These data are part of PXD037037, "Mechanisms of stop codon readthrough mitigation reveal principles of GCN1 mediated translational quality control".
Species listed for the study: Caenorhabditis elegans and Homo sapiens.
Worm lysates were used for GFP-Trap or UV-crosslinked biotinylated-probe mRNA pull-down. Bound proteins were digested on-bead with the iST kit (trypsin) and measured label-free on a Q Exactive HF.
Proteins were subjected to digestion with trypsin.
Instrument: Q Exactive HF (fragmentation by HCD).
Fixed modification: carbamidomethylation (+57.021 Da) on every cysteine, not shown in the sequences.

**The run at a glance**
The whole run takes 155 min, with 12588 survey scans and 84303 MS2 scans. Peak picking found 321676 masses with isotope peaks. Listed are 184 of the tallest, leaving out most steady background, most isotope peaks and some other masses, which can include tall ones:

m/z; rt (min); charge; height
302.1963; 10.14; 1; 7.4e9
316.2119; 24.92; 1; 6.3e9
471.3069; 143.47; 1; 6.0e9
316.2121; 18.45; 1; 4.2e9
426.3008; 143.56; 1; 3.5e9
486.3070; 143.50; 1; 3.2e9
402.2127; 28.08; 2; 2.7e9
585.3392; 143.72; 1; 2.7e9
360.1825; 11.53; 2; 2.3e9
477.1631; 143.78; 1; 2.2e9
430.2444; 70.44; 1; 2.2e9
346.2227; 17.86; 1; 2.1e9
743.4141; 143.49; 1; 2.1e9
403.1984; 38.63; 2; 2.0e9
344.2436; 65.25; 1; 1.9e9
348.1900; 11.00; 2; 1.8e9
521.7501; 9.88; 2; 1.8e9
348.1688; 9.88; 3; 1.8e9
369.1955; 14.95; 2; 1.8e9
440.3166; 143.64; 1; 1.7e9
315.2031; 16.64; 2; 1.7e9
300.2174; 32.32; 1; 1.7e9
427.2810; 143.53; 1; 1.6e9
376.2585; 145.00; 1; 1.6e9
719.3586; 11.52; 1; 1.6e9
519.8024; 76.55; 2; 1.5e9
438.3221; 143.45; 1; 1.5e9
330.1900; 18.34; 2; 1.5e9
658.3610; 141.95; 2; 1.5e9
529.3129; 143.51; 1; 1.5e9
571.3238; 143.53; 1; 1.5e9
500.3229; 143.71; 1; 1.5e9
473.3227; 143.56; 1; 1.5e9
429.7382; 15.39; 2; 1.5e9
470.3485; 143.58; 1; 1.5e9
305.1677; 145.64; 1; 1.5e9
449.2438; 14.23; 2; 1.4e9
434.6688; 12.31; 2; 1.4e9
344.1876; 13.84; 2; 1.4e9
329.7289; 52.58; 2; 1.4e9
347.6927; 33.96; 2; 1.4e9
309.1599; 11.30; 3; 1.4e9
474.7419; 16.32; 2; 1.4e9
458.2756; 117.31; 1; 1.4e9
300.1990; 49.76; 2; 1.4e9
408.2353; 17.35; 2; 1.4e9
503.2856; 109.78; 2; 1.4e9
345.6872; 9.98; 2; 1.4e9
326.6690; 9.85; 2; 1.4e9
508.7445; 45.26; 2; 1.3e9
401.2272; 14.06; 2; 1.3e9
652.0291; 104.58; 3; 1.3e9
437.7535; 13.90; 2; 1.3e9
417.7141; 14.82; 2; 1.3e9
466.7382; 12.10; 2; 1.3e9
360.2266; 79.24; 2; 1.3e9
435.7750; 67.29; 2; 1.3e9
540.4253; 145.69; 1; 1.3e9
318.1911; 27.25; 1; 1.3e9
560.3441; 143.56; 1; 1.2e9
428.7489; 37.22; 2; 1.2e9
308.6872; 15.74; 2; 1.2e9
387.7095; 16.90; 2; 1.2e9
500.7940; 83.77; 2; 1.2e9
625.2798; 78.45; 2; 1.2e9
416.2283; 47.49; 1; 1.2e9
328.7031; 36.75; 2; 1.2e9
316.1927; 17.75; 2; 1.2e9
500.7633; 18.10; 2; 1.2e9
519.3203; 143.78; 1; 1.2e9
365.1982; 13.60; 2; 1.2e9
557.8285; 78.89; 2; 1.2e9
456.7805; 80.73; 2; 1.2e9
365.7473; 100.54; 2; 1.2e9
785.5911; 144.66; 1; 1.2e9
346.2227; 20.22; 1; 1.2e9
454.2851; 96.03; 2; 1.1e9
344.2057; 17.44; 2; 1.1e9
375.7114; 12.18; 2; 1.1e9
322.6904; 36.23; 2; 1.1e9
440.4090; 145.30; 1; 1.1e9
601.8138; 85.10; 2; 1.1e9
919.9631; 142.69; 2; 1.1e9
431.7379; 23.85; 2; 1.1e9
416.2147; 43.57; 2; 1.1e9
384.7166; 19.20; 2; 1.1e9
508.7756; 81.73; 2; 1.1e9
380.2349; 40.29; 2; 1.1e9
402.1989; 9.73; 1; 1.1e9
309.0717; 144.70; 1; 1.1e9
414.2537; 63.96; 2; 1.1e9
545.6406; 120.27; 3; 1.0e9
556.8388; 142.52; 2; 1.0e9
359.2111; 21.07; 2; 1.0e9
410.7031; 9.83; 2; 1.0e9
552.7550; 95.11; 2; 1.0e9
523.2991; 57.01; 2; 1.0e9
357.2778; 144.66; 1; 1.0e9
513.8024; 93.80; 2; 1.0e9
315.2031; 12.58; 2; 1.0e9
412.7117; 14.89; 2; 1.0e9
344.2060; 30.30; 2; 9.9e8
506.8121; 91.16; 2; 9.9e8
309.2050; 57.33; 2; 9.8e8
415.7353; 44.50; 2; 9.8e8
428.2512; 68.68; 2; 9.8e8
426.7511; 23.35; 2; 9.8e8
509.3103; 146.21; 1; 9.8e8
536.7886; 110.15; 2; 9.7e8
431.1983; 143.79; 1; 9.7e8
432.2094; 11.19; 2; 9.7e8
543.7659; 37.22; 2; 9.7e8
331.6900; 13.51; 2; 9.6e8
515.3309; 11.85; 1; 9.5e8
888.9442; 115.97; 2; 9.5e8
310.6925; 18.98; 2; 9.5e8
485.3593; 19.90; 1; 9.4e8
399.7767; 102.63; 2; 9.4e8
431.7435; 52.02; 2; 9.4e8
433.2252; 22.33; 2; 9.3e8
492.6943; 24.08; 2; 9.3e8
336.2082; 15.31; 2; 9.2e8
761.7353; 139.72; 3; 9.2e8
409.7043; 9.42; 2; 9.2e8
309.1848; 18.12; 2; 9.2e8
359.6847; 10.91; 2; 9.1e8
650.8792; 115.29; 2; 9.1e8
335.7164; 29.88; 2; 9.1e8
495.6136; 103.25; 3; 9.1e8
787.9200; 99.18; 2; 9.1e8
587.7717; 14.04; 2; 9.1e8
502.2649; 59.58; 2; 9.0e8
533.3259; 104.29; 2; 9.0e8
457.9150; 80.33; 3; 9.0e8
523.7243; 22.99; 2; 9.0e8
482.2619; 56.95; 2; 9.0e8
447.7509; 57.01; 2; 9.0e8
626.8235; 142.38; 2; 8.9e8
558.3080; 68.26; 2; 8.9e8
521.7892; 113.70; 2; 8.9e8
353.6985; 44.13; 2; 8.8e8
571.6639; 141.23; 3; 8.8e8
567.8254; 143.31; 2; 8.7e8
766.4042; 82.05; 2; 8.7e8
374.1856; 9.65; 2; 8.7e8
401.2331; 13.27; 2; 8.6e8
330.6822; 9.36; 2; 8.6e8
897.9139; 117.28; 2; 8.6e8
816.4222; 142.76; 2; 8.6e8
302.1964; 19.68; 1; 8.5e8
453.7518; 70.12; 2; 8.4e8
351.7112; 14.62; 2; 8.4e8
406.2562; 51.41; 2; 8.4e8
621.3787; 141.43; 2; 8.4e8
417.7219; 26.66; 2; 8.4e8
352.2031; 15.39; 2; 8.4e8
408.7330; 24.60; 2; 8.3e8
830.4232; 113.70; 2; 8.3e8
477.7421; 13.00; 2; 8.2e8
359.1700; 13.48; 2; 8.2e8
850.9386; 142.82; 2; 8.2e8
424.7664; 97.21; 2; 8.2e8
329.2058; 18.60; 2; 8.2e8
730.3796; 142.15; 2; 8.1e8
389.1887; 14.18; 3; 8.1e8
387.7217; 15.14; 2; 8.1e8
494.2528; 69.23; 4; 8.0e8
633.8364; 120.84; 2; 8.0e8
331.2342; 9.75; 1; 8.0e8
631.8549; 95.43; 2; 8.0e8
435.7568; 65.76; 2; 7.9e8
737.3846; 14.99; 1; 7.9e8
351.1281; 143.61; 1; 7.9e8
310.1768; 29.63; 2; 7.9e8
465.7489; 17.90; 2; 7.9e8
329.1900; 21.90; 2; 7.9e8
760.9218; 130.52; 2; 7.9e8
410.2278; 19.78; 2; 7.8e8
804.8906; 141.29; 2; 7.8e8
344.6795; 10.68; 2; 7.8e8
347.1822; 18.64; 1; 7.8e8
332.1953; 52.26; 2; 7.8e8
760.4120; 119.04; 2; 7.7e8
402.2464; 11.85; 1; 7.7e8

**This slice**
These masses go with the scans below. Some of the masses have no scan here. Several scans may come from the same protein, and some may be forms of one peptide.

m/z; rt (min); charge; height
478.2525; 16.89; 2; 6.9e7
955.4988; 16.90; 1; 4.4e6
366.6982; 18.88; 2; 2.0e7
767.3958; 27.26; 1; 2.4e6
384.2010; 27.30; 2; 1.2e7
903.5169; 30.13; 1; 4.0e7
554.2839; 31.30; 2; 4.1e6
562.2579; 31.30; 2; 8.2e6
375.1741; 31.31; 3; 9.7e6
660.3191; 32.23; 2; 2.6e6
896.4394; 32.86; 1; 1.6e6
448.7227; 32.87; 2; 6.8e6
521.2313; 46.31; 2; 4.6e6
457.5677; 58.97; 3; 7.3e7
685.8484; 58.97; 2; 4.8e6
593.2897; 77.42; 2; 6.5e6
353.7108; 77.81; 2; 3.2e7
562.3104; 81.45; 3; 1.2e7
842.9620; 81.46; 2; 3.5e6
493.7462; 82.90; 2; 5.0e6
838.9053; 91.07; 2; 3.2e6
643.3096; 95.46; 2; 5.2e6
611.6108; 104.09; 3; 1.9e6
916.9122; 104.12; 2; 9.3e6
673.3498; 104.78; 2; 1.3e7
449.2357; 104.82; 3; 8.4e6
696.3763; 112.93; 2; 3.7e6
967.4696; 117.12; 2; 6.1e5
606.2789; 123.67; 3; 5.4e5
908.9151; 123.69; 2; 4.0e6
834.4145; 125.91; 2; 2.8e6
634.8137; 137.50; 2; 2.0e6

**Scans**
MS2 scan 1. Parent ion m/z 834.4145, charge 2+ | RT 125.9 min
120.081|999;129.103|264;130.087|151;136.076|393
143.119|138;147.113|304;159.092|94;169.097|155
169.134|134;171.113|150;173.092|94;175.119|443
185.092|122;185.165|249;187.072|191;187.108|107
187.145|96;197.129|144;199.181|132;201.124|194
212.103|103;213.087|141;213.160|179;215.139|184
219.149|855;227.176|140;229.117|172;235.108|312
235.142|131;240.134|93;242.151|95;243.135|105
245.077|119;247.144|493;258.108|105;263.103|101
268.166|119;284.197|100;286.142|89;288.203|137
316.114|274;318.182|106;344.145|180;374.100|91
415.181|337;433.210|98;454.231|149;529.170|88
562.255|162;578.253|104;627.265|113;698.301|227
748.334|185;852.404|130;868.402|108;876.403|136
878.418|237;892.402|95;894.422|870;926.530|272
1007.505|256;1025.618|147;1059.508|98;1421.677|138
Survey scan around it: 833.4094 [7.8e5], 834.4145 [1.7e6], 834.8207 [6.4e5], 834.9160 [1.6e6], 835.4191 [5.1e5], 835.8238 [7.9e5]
Fragment matches: no assignments
Candidate: no reliable match

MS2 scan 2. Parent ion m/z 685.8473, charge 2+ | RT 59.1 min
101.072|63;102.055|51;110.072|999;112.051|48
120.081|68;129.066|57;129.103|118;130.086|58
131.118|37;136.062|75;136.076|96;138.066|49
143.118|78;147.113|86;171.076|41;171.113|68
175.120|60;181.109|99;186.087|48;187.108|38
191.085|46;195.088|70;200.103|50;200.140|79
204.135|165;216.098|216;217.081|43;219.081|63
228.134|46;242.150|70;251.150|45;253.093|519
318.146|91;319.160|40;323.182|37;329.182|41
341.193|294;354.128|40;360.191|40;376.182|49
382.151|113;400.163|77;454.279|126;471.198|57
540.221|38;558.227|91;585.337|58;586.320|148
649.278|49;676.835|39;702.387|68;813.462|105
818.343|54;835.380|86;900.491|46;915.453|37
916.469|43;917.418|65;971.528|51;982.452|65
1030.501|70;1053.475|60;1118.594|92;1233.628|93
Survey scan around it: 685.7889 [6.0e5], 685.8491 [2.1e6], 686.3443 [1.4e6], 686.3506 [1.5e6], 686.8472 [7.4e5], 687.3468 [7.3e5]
Fragment matches:
immonium H: 110.072
immonium F: 120.081
y1-H2O: 129.103
y1-NH3: 130.086
immonium Y: 136.076
y1: 147.113
y2-NH3: 187.108
int. HG: 195.088
y2: 204.135
int. LH: 251.150
b2: 253.093
y3-H2O: 323.182
y3: 341.193
int. PYV: 360.191
b3-H2O: 382.151
b3: 400.163
y4: 454.279
b4: 471.198
b5-H2O: 540.221
b5: 558.227
precursor-H2O^2: 676.835
y7: 813.462
b7: 818.343
y8: 900.491
b8: 917.418
y9: 971.528
b9: 1030.501
y10: 1118.594
y11: 1233.628
Candidate: HDFASPYVLHGK
Match probability: 99%

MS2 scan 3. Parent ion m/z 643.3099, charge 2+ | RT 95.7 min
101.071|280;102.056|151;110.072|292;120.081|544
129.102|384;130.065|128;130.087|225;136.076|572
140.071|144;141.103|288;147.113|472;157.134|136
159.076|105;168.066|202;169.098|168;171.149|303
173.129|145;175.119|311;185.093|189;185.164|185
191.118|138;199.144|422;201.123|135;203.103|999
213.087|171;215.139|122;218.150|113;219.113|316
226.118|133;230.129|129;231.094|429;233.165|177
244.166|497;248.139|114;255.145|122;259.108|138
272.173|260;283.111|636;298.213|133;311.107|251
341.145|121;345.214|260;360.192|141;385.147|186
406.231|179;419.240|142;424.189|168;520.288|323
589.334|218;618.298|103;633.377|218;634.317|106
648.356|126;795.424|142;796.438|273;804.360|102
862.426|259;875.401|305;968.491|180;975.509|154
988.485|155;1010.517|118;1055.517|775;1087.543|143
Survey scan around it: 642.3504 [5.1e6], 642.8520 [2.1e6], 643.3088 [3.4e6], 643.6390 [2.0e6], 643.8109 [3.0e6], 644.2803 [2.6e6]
Fragment matches:
immonium E: 102.056
immonium F: 120.081
immonium Y: 136.076
y1: 175.119
a2: 203.103
b2-H2O: 213.087
b2: 231.094
y2-NH3: 255.145
y2: 272.173
y3: 419.240
y4: 520.288
y5: 633.377
y6: 796.438
y8: 968.491
y9: 1055.517
Candidate: TESGDYLTFPR
Match probability: 99%

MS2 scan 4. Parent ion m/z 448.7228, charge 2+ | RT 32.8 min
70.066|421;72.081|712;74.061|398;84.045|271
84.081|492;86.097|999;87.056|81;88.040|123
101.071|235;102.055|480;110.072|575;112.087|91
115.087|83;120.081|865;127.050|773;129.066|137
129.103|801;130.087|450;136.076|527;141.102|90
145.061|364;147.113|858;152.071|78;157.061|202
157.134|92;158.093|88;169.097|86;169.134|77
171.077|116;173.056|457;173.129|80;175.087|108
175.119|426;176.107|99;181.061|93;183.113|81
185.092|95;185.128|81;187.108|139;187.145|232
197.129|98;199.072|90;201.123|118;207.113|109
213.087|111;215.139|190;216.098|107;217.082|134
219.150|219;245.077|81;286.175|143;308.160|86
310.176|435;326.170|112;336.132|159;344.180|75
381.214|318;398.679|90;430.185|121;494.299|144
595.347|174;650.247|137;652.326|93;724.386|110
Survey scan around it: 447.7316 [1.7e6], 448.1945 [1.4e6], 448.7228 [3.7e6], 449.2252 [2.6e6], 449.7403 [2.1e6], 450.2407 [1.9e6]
Fragment matches:
immonium T: 74.061
immonium E-H2O: 84.045
immonium K-NH3: 84.081
immonium L/I: 86.097
immonium D: 88.040
immonium E: 102.055
y1-H2O: 129.103
y1-NH3: 130.087
immonium Y: 136.076
a2: 145.061
y1: 147.113
b2: 173.056
int. TLA: 286.175
y2: 310.176
int. ETL-H2O: 326.170
int. ETL: 344.180
y3: 381.214
y4: 494.299
y5: 595.347
y6: 724.386
Candidate: GDETLAYK
Match probability: 99%

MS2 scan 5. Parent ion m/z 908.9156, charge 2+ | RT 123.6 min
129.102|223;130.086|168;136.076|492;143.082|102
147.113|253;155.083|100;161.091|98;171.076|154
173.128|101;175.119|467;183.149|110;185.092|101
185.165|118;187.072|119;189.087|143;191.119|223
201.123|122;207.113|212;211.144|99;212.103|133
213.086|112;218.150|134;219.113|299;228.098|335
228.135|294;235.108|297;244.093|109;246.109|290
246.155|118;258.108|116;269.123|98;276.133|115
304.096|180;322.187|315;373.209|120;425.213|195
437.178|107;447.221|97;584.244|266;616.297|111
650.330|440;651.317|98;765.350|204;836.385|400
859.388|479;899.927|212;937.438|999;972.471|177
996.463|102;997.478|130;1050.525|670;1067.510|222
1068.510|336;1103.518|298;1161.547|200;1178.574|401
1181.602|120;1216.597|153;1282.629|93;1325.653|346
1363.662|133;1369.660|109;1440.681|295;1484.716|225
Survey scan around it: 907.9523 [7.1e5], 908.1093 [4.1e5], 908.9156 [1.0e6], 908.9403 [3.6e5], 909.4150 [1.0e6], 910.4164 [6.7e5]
Fragment matches:
a2: 161.091
b2-H2O: 171.076
y1: 175.119
int. AD: 187.072
b2: 189.087
b3-H2O: 228.098
int. DQ: 244.093
b3: 246.109
int. FQ: 276.133
int. GMD: 304.096
y2: 322.187
y5: 650.330
y6: 765.350
y7: 836.385
y8: 937.438
y9: 1050.525
y10-NH3: 1161.547
y10: 1178.574
y11: 1325.653
y12: 1440.681
Candidate: STGMDFQLTADQAEFR
Match probability: 99%

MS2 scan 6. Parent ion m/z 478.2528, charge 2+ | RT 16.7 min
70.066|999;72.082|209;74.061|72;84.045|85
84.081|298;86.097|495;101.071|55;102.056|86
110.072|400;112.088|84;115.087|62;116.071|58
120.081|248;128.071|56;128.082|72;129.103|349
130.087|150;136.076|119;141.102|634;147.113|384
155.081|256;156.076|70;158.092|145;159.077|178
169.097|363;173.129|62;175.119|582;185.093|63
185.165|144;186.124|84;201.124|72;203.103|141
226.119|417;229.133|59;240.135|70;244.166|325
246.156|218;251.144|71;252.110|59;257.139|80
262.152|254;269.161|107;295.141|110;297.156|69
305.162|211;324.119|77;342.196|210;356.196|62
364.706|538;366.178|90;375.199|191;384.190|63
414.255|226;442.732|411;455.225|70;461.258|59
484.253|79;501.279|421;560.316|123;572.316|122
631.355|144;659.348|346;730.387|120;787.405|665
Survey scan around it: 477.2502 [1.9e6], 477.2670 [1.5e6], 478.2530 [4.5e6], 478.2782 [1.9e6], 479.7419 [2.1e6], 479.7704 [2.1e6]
Fragment matches:
immonium P: 70.066
immonium R-NH3: 112.088
a2: 141.102
int. PG: 155.081
y1-NH3: 158.092
int. AS: 159.077
b2: 169.097
y1: 175.119
b3: 226.119
int. APA: 240.135
y5^2: 251.144
y2: 262.152
a4: 269.161
b4: 297.156
a5: 356.196
b5-H2O: 366.178
b5: 384.190
y10^2: 442.732
b6: 455.225
y5-NH3: 484.253
y5: 501.279
y6: 572.316
y7: 659.348
y8: 730.387
y9: 787.405
Candidate: APGASAPAASR
Match probability: 99%

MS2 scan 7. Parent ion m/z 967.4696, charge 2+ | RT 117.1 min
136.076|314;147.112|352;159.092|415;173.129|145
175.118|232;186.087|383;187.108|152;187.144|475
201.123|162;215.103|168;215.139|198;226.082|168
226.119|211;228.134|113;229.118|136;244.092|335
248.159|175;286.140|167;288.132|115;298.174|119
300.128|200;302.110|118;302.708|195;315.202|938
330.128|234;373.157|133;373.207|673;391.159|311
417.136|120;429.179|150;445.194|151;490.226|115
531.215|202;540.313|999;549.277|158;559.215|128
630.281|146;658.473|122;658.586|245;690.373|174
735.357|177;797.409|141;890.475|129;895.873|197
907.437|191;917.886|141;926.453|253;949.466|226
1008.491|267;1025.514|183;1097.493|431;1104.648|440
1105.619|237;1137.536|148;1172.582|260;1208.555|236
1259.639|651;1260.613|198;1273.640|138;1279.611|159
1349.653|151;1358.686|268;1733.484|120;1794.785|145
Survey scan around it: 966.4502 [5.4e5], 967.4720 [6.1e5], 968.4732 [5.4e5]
Fragment matches:
y1: 147.112
b2: 186.087
y2-NH3: 201.123
y3-NH3: 298.174
b3: 300.128
y3: 315.202
int. NEF: 391.159
b4: 429.179
int. NEFV: 490.226
y5: 540.313
b5-NH3: 559.215
y7: 797.409
y8: 926.453
b9: 1008.491
y9: 1025.514
b10: 1137.536
y10: 1172.582
y11: 1259.639
y12: 1358.686
Candidate: GQNEFVSFVEQEPQPAK
Match probability: 99%

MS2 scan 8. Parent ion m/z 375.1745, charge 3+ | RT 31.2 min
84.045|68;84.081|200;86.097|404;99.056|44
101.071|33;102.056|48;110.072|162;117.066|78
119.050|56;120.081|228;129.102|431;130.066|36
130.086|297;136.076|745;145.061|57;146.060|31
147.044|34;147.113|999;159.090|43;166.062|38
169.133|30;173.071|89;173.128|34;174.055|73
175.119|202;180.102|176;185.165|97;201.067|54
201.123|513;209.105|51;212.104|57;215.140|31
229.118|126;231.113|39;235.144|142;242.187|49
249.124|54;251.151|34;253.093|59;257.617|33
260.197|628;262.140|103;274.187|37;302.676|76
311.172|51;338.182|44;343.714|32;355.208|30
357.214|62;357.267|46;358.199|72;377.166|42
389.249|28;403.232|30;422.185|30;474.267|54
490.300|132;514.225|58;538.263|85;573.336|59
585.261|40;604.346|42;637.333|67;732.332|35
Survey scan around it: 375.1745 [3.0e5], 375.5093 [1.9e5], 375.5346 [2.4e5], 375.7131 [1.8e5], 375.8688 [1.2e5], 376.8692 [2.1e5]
Fragment matches:
immonium E-H2O: 84.045
immonium K-NH3: 84.081
immonium E: 102.056
immonium H: 110.072
immonium F: 120.081
y1-H2O: 129.102
y1-NH3: 130.086
immonium Y: 136.076
y1: 147.113
a2: 235.144
y4^2: 257.617
y2: 262.140
y3: 377.166
y7-H2O^2: 422.185
y4: 514.225
y5: 585.261
y6: 732.332
Candidate: YVEFAHDDK
Match probability: 99%

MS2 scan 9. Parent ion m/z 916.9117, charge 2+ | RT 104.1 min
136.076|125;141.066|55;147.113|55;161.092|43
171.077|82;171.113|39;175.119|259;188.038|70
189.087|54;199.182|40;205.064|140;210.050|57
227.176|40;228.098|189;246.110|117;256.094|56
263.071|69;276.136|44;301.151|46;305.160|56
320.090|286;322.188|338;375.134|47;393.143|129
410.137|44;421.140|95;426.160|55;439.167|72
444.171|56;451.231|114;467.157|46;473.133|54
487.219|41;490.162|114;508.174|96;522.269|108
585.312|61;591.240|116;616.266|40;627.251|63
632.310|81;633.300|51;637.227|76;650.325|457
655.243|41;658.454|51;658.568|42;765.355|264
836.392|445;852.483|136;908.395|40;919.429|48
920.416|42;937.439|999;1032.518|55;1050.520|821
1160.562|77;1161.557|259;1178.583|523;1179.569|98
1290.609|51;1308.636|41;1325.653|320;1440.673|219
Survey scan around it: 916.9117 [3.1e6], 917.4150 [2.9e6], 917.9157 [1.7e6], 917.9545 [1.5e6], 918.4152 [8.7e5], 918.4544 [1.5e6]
Against scan 5, this peptide measures about 15.99 Da heavier. Recurring here: scan 5's y5, y6, y7, y8, y9, y10, y11 and y12.
Fragment matches:
a2: 161.092
b2-H2O: 171.077
y1: 175.119
b2: 189.087
int. GM[Oxidation]: 205.064
b3-H2O: 228.098
b3: 246.110
int. M[Oxidation]D: 263.071
int. FQ: 276.136
y2-NH3: 305.160
int. GM[Oxidation]D: 320.090
y2: 322.188
b4-H2O: 375.134
b4: 393.143
int. M[Oxidation]DF: 410.137
int. TGM[Oxidation]D: 421.140
b5-CH4SO: 444.171
y3: 451.231
int. GM[Oxidation]DF: 467.157
b5-H2O: 490.162
b5: 508.174
y4: 522.269
b6-CH4SO: 591.240
y5-H2O: 632.310
y5-NH3: 633.300
b6-H2O: 637.227
y5: 650.325
b6: 655.243
y6: 765.355
y7: 836.392
precursor-NH3^2: 908.395
y8-H2O: 919.429
y8-NH3: 920.416
y8: 937.439
y9-H2O: 1032.518
y9: 1050.520
y10-H2O: 1160.562
y10-NH3: 1161.557
y10: 1178.583
y11-NH3: 1308.636
y11: 1325.653
y12: 1440.673
Candidate: STGM[Oxidation]DFQLTADQAEFR
Match probability: 99%

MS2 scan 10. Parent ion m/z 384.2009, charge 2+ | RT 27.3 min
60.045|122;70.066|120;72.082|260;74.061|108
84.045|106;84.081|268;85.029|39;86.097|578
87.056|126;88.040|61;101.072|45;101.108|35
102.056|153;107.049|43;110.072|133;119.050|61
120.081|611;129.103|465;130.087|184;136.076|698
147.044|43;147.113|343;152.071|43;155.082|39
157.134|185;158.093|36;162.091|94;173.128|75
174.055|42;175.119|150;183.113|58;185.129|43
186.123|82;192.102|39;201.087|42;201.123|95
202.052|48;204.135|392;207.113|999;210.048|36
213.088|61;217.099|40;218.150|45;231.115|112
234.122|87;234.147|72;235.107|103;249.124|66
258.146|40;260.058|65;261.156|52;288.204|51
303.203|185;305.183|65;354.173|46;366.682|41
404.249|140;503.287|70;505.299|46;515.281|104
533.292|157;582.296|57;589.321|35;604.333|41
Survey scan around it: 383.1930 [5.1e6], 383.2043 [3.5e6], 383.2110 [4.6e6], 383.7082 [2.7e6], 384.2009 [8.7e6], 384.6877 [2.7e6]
Fragment matches:
a1: 60.045
immonium V: 72.082
immonium T: 74.061
immonium E-H2O: 84.045
immonium K-NH3: 84.081
immonium K: 101.108
immonium E: 102.056
immonium F: 120.081
y1-H2O: 129.103
y1-NH3: 130.087
y1: 147.113
int. TV-CO: 173.128
int. TV-H2O: 183.113
y2-H2O: 186.123
int. TV: 201.123
y2: 204.135
a2: 207.113
b2-H2O: 217.099
b2: 235.107
y5-H2O^2: 258.146
y3: 303.203
y4: 404.249
y5-H2O: 515.281
y5: 533.292
Candidate: SFETVGK
Match probability: 99%

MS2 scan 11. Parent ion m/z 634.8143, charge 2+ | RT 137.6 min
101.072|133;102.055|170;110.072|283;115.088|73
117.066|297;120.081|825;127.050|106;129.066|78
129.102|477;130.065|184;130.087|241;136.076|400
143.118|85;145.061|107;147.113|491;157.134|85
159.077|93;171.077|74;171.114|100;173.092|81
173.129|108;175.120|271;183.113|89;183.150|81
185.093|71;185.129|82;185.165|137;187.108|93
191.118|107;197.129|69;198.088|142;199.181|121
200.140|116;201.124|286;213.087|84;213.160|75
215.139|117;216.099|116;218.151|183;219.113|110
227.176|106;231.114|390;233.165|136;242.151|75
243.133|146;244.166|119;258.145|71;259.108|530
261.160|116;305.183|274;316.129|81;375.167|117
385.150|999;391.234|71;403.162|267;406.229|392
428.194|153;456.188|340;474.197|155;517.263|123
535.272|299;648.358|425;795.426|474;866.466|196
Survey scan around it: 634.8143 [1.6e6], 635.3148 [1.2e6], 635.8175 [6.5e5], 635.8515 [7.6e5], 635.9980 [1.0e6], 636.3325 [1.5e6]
Fragment matches:
immonium Q: 101.072
immonium E: 102.055
int. GS-CO: 117.066
immonium F: 120.081
int. GS-H2O: 127.050
y1-H2O: 129.102
y1-NH3: 130.087
int. GS: 145.061
y1: 147.113
int. SA: 159.077
int. AF-CO: 191.118
int. GSA-H2O: 198.088
y2-H2O: 200.140
y2-NH3: 201.124
int. LE-CO: 215.139
int. GSA: 216.099
y2: 218.151
int. AF: 219.113
a2: 231.114
int. FL-CO: 233.165
int. LE: 243.133
b2: 259.108
int. FL: 261.160
y3: 305.183
b3: 316.129
a4: 375.167
b4-H2O: 385.150
b4: 403.162
y4: 406.229
b5-H2O: 456.188
b5: 474.197
y5-H2O: 517.263
y5: 535.272
y6: 648.358
y7: 795.426
y8: 866.466
Candidate: [Gln->pyro-Glu]-QFGSAFLETSAK
Match probability: 99%

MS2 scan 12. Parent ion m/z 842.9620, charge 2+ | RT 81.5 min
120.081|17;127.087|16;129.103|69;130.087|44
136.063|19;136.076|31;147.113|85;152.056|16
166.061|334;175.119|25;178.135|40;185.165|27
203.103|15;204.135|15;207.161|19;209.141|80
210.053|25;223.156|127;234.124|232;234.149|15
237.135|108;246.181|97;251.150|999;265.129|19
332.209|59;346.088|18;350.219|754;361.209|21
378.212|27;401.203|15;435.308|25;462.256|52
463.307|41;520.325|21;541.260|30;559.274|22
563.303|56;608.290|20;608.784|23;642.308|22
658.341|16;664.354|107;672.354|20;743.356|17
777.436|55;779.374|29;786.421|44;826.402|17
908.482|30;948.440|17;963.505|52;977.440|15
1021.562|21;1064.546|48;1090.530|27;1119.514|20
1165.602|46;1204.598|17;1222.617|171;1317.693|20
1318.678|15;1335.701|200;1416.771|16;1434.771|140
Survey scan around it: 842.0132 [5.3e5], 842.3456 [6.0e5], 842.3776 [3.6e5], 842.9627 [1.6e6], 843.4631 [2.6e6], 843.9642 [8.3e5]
Fragment matches:
y1-H2O: 129.103
y1-NH3: 130.087
y1: 147.113
int. TT: 203.103
int. HV-CO: 209.141
a2: 223.156
int. HV: 237.135
y2: 246.181
b2: 251.150
b3-H2O: 332.209
b3: 350.219
y3: 361.209
int. TGEI: 401.203
a4: 435.308
y4: 462.256
b4: 463.307
b5: 520.325
y5: 563.303
y6: 664.354
y7: 777.436
y15^2: 786.421
b9: 908.482
y9: 963.505
b10: 1021.562
y10: 1064.546
y11: 1165.602
y12-H2O: 1204.598
y12: 1222.617
y13-H2O: 1317.693
y13-NH3: 1318.678
y13: 1335.701
y14-H2O: 1416.771
y14: 1434.771
Candidate: IHVIGTTGEITTTDVK
Match probability: 99%

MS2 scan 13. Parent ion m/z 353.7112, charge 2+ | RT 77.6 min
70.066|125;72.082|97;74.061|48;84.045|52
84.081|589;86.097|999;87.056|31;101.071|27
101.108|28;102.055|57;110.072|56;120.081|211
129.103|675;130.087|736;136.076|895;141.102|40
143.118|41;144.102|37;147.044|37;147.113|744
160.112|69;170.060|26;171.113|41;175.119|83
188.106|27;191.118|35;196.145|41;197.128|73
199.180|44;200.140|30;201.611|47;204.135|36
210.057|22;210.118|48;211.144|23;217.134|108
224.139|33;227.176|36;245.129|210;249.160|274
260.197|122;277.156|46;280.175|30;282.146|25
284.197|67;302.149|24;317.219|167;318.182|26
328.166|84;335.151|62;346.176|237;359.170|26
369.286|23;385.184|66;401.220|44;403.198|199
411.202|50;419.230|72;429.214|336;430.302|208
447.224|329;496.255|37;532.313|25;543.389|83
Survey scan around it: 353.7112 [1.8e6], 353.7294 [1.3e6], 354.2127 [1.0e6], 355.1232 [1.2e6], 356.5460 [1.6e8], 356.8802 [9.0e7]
Fragment matches: no assignments
Candidate: no confident match

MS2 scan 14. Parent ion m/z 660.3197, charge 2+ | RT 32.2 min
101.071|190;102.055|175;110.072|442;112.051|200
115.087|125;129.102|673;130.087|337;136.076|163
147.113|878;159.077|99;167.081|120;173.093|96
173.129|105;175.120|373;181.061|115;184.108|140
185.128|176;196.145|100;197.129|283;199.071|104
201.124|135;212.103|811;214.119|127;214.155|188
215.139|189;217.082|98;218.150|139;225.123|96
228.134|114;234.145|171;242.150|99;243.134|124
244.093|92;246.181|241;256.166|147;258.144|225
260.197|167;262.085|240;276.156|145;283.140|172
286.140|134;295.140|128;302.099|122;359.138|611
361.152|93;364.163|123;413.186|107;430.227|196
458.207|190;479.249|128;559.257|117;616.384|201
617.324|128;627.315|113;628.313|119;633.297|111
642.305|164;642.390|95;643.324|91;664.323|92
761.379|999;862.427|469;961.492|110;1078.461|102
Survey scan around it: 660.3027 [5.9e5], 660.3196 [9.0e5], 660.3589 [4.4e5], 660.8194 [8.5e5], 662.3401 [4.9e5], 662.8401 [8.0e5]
Fragment matches: no assignments
Candidate: unidentified

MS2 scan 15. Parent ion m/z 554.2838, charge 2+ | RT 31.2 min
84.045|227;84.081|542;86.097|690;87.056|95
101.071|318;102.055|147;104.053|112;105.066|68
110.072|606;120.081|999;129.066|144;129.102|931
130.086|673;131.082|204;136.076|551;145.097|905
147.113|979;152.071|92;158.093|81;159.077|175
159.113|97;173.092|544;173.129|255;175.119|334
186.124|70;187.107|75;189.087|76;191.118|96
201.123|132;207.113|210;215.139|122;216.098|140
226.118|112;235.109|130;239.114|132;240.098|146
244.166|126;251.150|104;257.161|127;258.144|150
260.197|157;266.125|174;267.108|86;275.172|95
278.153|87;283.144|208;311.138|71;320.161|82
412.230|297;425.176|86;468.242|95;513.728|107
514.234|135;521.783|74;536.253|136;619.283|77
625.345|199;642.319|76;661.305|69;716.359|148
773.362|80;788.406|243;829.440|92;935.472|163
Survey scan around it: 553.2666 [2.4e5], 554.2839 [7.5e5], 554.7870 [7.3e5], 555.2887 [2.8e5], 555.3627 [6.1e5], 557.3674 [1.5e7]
Fragment matches:
immonium Q-NH3: 84.045
immonium K-NH3: 84.081
immonium N: 87.056
immonium Q: 101.071
immonium H: 110.072
immonium F: 120.081
y1-H2O: 129.102
y1-NH3: 130.086
immonium Y: 136.076
a2: 145.097
y1: 147.113
b2: 173.092
y2-H2O: 257.161
y2-NH3: 258.144
int. HQ: 266.125
y2: 275.172
int. FY-CO: 283.144
int. FY: 311.138
b3: 320.161
y3: 412.230
y7^2: 468.242
y5: 625.345
y6: 788.406
y7: 935.472
Candidate: TAFYNVHQK
Match probability: 99%

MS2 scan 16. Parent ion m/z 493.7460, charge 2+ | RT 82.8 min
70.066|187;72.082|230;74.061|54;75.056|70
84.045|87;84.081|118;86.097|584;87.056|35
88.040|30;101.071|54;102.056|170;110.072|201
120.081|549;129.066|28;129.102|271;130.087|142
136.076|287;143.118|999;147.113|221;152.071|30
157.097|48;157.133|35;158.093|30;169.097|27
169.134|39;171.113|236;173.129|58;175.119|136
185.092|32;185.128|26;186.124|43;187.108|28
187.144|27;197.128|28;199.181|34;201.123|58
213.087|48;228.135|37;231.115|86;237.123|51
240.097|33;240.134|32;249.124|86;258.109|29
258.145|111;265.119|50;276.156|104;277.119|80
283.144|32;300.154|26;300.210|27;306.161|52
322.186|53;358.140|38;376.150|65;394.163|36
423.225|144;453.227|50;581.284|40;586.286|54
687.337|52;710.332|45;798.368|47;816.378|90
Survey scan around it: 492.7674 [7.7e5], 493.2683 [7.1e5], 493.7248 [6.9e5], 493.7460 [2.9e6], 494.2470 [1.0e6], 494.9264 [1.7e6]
Fragment matches:
immonium T: 74.061
immonium E-H2O: 84.045
immonium K-NH3: 84.081
immonium L/I: 86.097
immonium E: 102.056
immonium F: 120.081
y1-H2O: 129.102
y1-NH3: 130.087
immonium Y: 136.076
a2: 143.118
y1: 147.113
b2: 171.113
int. TY-CO: 237.123
int. FE-CO: 249.124
y2-H2O: 258.145
int. TY: 265.119
y2: 276.156
int. FE: 277.119
b3: 300.154
int. ETY-H2O: 376.150
int. ETY: 394.163
y3: 423.225
y4: 586.286
y5: 687.337
y6-H2O: 798.368
y6: 816.378
Candidate: GIETYFEK
Match probability: 99%

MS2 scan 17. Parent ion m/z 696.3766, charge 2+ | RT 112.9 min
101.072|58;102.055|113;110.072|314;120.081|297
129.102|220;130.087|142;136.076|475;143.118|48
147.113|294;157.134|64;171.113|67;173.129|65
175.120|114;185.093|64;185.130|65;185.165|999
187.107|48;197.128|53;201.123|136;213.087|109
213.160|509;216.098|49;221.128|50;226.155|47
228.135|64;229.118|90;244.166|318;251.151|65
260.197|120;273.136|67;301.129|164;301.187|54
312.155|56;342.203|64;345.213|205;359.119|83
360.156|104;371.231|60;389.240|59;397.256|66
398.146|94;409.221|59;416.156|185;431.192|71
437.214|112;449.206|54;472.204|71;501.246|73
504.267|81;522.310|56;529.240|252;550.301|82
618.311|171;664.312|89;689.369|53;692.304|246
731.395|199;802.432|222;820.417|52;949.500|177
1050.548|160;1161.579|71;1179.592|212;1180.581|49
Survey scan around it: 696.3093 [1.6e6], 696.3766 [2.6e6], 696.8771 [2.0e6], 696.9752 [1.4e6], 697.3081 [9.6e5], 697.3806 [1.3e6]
Fragment matches:
immonium E: 102.055
immonium F: 120.081
y1-H2O: 129.102
y1-NH3: 130.087
y1: 147.113
int. AL-CO: 157.134
int. AL: 185.130
a2: 185.165
int. VE-CO: 201.123
b2: 213.160
int. LN: 228.135
int. VE: 229.118
y2: 260.197
b3: 342.203
int. NDE: 359.119
y3-H2O: 371.231
y3: 389.240
int. ETFA: 449.206
int. LNDE: 472.204
y4: 504.267
y5: 618.311
y6: 731.395
y7: 802.432
y8: 949.500
y9: 1050.548
y10-H2O: 1161.579
y10: 1179.592
Candidate: IVETFALNDEIK
Match probability: 99%

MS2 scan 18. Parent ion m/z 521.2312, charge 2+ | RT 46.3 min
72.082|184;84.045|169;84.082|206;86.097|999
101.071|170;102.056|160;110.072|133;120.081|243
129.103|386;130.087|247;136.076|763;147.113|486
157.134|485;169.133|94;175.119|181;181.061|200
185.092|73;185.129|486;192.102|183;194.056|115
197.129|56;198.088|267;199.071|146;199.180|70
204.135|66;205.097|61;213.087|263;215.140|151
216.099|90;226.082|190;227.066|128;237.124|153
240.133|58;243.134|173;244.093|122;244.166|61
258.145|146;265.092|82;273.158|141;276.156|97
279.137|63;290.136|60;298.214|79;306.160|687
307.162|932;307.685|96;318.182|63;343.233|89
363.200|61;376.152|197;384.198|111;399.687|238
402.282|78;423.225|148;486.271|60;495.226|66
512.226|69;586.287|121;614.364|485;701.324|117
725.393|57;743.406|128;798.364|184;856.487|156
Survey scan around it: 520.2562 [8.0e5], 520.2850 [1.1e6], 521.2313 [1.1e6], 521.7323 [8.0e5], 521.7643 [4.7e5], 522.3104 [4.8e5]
Fragment matches:
immonium E-H2O: 84.045
immonium K-NH3: 84.082
a1: 101.071
immonium E: 102.056
immonium F: 120.081
y1-H2O: 129.103
y1-NH3: 130.087
immonium Y: 136.076
y1: 147.113
a2: 216.099
b2-H2O: 226.082
b2-NH3: 227.066
b2: 244.093
y2-H2O: 258.145
y2: 276.156
int. PDY: 376.152
y6^2: 399.687
y3: 423.225
precursor-H2O^2: 512.226
y4: 586.287
y6: 798.364
Candidate: QDPDYFEK
Match probability: 99%

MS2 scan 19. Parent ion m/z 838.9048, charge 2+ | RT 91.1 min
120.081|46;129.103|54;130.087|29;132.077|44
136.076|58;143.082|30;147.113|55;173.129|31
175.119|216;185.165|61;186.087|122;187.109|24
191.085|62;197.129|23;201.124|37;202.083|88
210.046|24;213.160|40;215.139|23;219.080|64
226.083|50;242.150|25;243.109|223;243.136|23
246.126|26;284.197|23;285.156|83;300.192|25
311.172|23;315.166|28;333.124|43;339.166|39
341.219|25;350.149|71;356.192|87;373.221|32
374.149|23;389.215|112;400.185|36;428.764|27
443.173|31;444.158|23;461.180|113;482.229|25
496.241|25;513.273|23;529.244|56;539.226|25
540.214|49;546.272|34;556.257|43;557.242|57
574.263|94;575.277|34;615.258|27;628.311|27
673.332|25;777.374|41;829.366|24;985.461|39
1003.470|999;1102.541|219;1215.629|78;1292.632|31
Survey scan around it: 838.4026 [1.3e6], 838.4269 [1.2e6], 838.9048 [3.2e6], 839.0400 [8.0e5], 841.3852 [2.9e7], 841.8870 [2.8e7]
Fragment matches:
y1: 175.119
int. LV-CO: 185.165
a2: 191.085
int. VP: 197.129
int. LV: 213.160
b2: 219.080
int. QL: 242.150
int. NQ: 243.109
b3: 333.124
int. QLV: 341.219
int. NQL: 356.192
int. MNQ: 374.149
y3: 389.215
b4-H2O: 443.173
b4-NH3: 444.158
b4: 461.180
a5: 546.272
b5-H2O: 556.257
b5-NH3: 557.242
b5: 574.263
y5: 575.277
int. PETTAD: 615.258
b6: 673.332
y7: 777.374
y9-H2O: 985.461
y9: 1003.470
y10: 1102.541
y11: 1215.629
Candidate: SMNQLVPETTADVDR as its M+1 isotope
Match probability: 90%

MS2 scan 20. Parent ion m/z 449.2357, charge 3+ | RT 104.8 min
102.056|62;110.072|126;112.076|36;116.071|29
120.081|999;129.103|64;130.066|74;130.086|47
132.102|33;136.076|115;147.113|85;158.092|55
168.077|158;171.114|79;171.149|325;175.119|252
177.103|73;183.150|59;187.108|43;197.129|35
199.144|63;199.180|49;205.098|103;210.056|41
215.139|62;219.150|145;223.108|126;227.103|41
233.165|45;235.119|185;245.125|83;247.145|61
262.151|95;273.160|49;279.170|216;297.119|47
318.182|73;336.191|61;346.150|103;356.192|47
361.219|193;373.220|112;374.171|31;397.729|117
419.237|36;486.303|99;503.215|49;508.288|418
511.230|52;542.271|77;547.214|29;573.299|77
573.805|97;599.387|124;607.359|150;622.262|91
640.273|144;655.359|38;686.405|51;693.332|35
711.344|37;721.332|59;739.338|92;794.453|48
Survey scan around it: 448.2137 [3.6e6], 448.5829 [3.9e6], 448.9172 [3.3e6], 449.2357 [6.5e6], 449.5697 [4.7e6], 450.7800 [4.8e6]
Fragment matches:
immonium E: 102.056
immonium H: 110.072
immonium F: 120.081
y1-NH3: 158.092
int. VV-CO: 171.149
y1: 175.119
int. VS: 187.108
int. VV: 199.144
int. VF-CO: 219.150
int. PE: 227.103
b2: 235.119
y2-NH3: 245.125
int. VF: 247.145
y2: 262.151
b3-H2O: 346.150
y3: 361.219
int. PEF: 374.171
int. PEFE: 503.215
y4: 508.288
b4: 511.230
y5: 607.359
b5-H2O: 622.262
b5: 640.273
a6: 711.344
b6-H2O: 721.332
b6: 739.338
Candidate: HPEFEVVFVSR
Match probability: 99%

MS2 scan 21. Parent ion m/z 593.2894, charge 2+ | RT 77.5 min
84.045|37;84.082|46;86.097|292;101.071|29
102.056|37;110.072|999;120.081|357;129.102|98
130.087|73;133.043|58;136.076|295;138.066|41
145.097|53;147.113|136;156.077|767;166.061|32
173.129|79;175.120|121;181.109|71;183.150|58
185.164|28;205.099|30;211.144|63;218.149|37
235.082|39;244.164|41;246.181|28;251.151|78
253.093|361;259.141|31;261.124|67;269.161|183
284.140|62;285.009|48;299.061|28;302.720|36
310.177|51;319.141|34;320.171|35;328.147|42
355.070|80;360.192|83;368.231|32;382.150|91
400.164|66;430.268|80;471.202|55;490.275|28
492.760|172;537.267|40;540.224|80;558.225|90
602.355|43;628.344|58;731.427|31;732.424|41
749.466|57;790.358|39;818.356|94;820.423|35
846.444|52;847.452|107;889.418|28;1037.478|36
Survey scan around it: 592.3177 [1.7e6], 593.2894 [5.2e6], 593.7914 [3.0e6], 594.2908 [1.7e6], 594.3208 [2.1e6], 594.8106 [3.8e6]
Relative to scan 2, the neutral mass is about 185.12 Da lighter. Recurring here: scan 2's b2, b3, b4, b5 and b7. Moved by the same mass: that scan's y3 to 156.077 (y1 here), y4 to 269.161 (y2 here), y7 to 628.344 (y5 here).
Fragment matches:
immonium L/I: 86.097
immonium H: 110.072
immonium F: 120.081
immonium Y: 136.076
y1-H2O: 138.066
y1: 156.077
b2-H2O: 235.082
y2-H2O: 251.151
b2: 253.093
int. PY: 261.124
y2: 269.161
b6-H2O^2: 319.141
b6^2: 328.147
int. PYV: 360.192
y3: 368.231
b3-H2O: 382.150
b3: 400.164
b4: 471.202
b5-H2O: 540.224
b5: 558.225
y5: 628.344
a7: 790.358
b7: 818.356
Candidate: HDFASPYVLH
Match probability: 99%

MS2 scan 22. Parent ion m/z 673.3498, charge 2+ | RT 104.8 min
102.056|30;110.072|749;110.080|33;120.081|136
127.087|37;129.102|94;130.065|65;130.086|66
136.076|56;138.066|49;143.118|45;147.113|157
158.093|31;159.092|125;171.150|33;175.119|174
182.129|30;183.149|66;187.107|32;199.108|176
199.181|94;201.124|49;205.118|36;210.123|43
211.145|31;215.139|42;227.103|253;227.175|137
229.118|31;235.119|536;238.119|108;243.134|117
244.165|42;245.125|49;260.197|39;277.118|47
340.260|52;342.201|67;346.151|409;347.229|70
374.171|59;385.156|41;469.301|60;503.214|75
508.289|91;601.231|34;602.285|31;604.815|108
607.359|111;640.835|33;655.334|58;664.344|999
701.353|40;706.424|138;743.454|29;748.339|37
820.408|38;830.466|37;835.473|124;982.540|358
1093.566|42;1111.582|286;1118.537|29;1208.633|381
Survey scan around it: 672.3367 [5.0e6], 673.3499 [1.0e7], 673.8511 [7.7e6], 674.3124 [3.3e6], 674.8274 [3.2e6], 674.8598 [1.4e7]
The same neutral mass as scan 20, in a different charge state and at about the same time. Recurring here: that scan's b2, y1, y4 and y5.
Fragment matches:
immonium E: 102.056
immonium H: 110.072
immonium F: 120.081
y1-NH3: 158.093
y1: 175.119
int. VS: 187.107
int. PE-CO: 199.108
int. EV-CO: 201.124
int. PE: 227.103
int. EV: 229.118
b2: 235.119
y2-NH3: 245.125
int. EF: 277.118
b3-H2O: 346.151
int. PEF: 374.171
int. PEFE: 503.214
y4: 508.289
int. PEFEV: 602.285
y10^2: 604.815
y5: 607.359
precursor-H2O^2: 664.344
int. PEFEVV: 701.353
y6: 706.424
b7-H2O: 820.408
y7: 835.473
y8: 982.540
y9-H2O: 1093.566
y9: 1111.582
y10: 1208.633
Candidate: HPEFEVVFVSR
Match probability: 99%

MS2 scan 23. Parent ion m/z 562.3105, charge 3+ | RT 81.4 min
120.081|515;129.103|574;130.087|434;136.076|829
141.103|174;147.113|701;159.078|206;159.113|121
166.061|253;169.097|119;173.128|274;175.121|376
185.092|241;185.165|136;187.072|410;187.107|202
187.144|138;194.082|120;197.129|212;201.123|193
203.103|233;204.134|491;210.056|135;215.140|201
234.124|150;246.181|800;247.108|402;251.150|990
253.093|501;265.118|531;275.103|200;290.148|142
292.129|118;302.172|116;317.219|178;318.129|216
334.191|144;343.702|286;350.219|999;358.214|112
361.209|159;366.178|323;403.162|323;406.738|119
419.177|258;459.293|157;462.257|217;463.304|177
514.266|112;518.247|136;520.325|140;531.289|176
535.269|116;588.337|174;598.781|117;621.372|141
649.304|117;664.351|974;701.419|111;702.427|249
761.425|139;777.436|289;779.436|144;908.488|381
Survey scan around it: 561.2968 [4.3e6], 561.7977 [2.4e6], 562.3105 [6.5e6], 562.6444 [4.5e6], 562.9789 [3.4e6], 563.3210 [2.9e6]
Same neutral mass as scan 12, in a different charge state and at about the same time. Shared peaks include that scan's b5, b9, y1, y2, y3, y4, y6 and y7.
Fragment matches:
y1-H2O: 129.103
y1-NH3: 130.087
y1: 147.113
y2: 246.181
b2: 251.150
int. TTD: 318.129
b3: 350.219
y3: 361.209
int. TTTD: 419.177
y4: 462.257
b4: 463.304
b5: 520.325
b6: 621.372
y6: 664.351
b8-H2O: 761.425
y7: 777.436
b8: 779.436
b9: 908.488
Candidate: IHVIGTTGEITTTDVK
Match probability: 99%

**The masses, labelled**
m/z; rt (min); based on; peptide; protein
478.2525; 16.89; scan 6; APGASAPAASR; F54A3.5
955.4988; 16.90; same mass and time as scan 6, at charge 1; APGASAPAASR; F54A3.5
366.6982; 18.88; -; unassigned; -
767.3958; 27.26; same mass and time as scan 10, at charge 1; SFETVGK; mrps-15
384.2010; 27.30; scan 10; SFETVGK; mrps-15
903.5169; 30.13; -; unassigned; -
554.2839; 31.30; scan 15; TAFYNVHQK; mrps-15
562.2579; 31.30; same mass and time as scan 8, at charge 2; YVEFAHDDK; cab-1
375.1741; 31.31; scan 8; YVEFAHDDK; cab-1
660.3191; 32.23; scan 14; unassigned; -
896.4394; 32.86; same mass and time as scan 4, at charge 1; GDETLAYK; cab-1
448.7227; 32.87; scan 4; GDETLAYK; cab-1
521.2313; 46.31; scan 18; QDPDYFEK; mrps-15
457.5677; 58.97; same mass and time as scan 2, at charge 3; HDFASPYVLHGK; F54A3.5
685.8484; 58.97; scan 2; HDFASPYVLHGK; F54A3.5
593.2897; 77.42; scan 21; HDFASPYVLH; F54A3.5
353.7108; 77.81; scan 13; unassigned; -
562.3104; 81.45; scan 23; IHVIGTTGEITTTDVK; pigt-1
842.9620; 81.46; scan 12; IHVIGTTGEITTTDVK; pigt-1
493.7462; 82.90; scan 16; GIETYFEK; pigt-1
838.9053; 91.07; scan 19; SMNQLVPETTADVDR as its M+1 isotope; C39H7.4
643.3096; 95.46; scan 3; TESGDYLTFPR; pigt-1
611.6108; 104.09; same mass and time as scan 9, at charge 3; STGM[Oxidation]DFQLTADQAEFR; acdh-7
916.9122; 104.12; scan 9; STGM[Oxidation]DFQLTADQAEFR; acdh-7
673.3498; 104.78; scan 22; HPEFEVVFVSR; protein-disulfide reductase (Q21763)
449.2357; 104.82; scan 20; HPEFEVVFVSR; protein-disulfide reductase (Q21763)
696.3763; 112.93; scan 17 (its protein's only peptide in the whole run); IVETFALNDEIK; cku-70 (rests on one peptide)
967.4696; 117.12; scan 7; GQNEFVSFVEQEPQPAK; cab-1
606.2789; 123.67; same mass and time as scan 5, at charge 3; STGMDFQLTADQAEFR; acdh-7
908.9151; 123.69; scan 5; STGMDFQLTADQAEFR; acdh-7
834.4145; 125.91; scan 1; unassigned; -
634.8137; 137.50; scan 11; [Gln->pyro-Glu]-QFGSAFLETSAK; rap-1

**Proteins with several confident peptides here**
- Scans 2, 6 and 21: 3 peptides of MICOS complex subunit Mic10 (F54A3.5, Q9N4K0). These scans cover residues 2-12 and 71-82 of its 105 residues.
- Scans 3, 12, 16 and 23: 3 peptides of Phosphatidylinositol glycan, class T (pigt-1, Q19518). These scans cover residues 53-63, 265-280 and 519-526 of its 531 residues.
- Scans 4, 7 and 8: 3 peptides of Protein cab-1 (cab-1, Q93249). These scans cover residues 82-90, 253-269 and 356-363 of its 425 residues.
- Scans 10, 15 and 18: 3 peptides of Small ribosomal subunit protein uS15m (mrps-15, Q9NAP9). These scans cover residues 19-27, 34-41 and 295-301 of its 330 residues.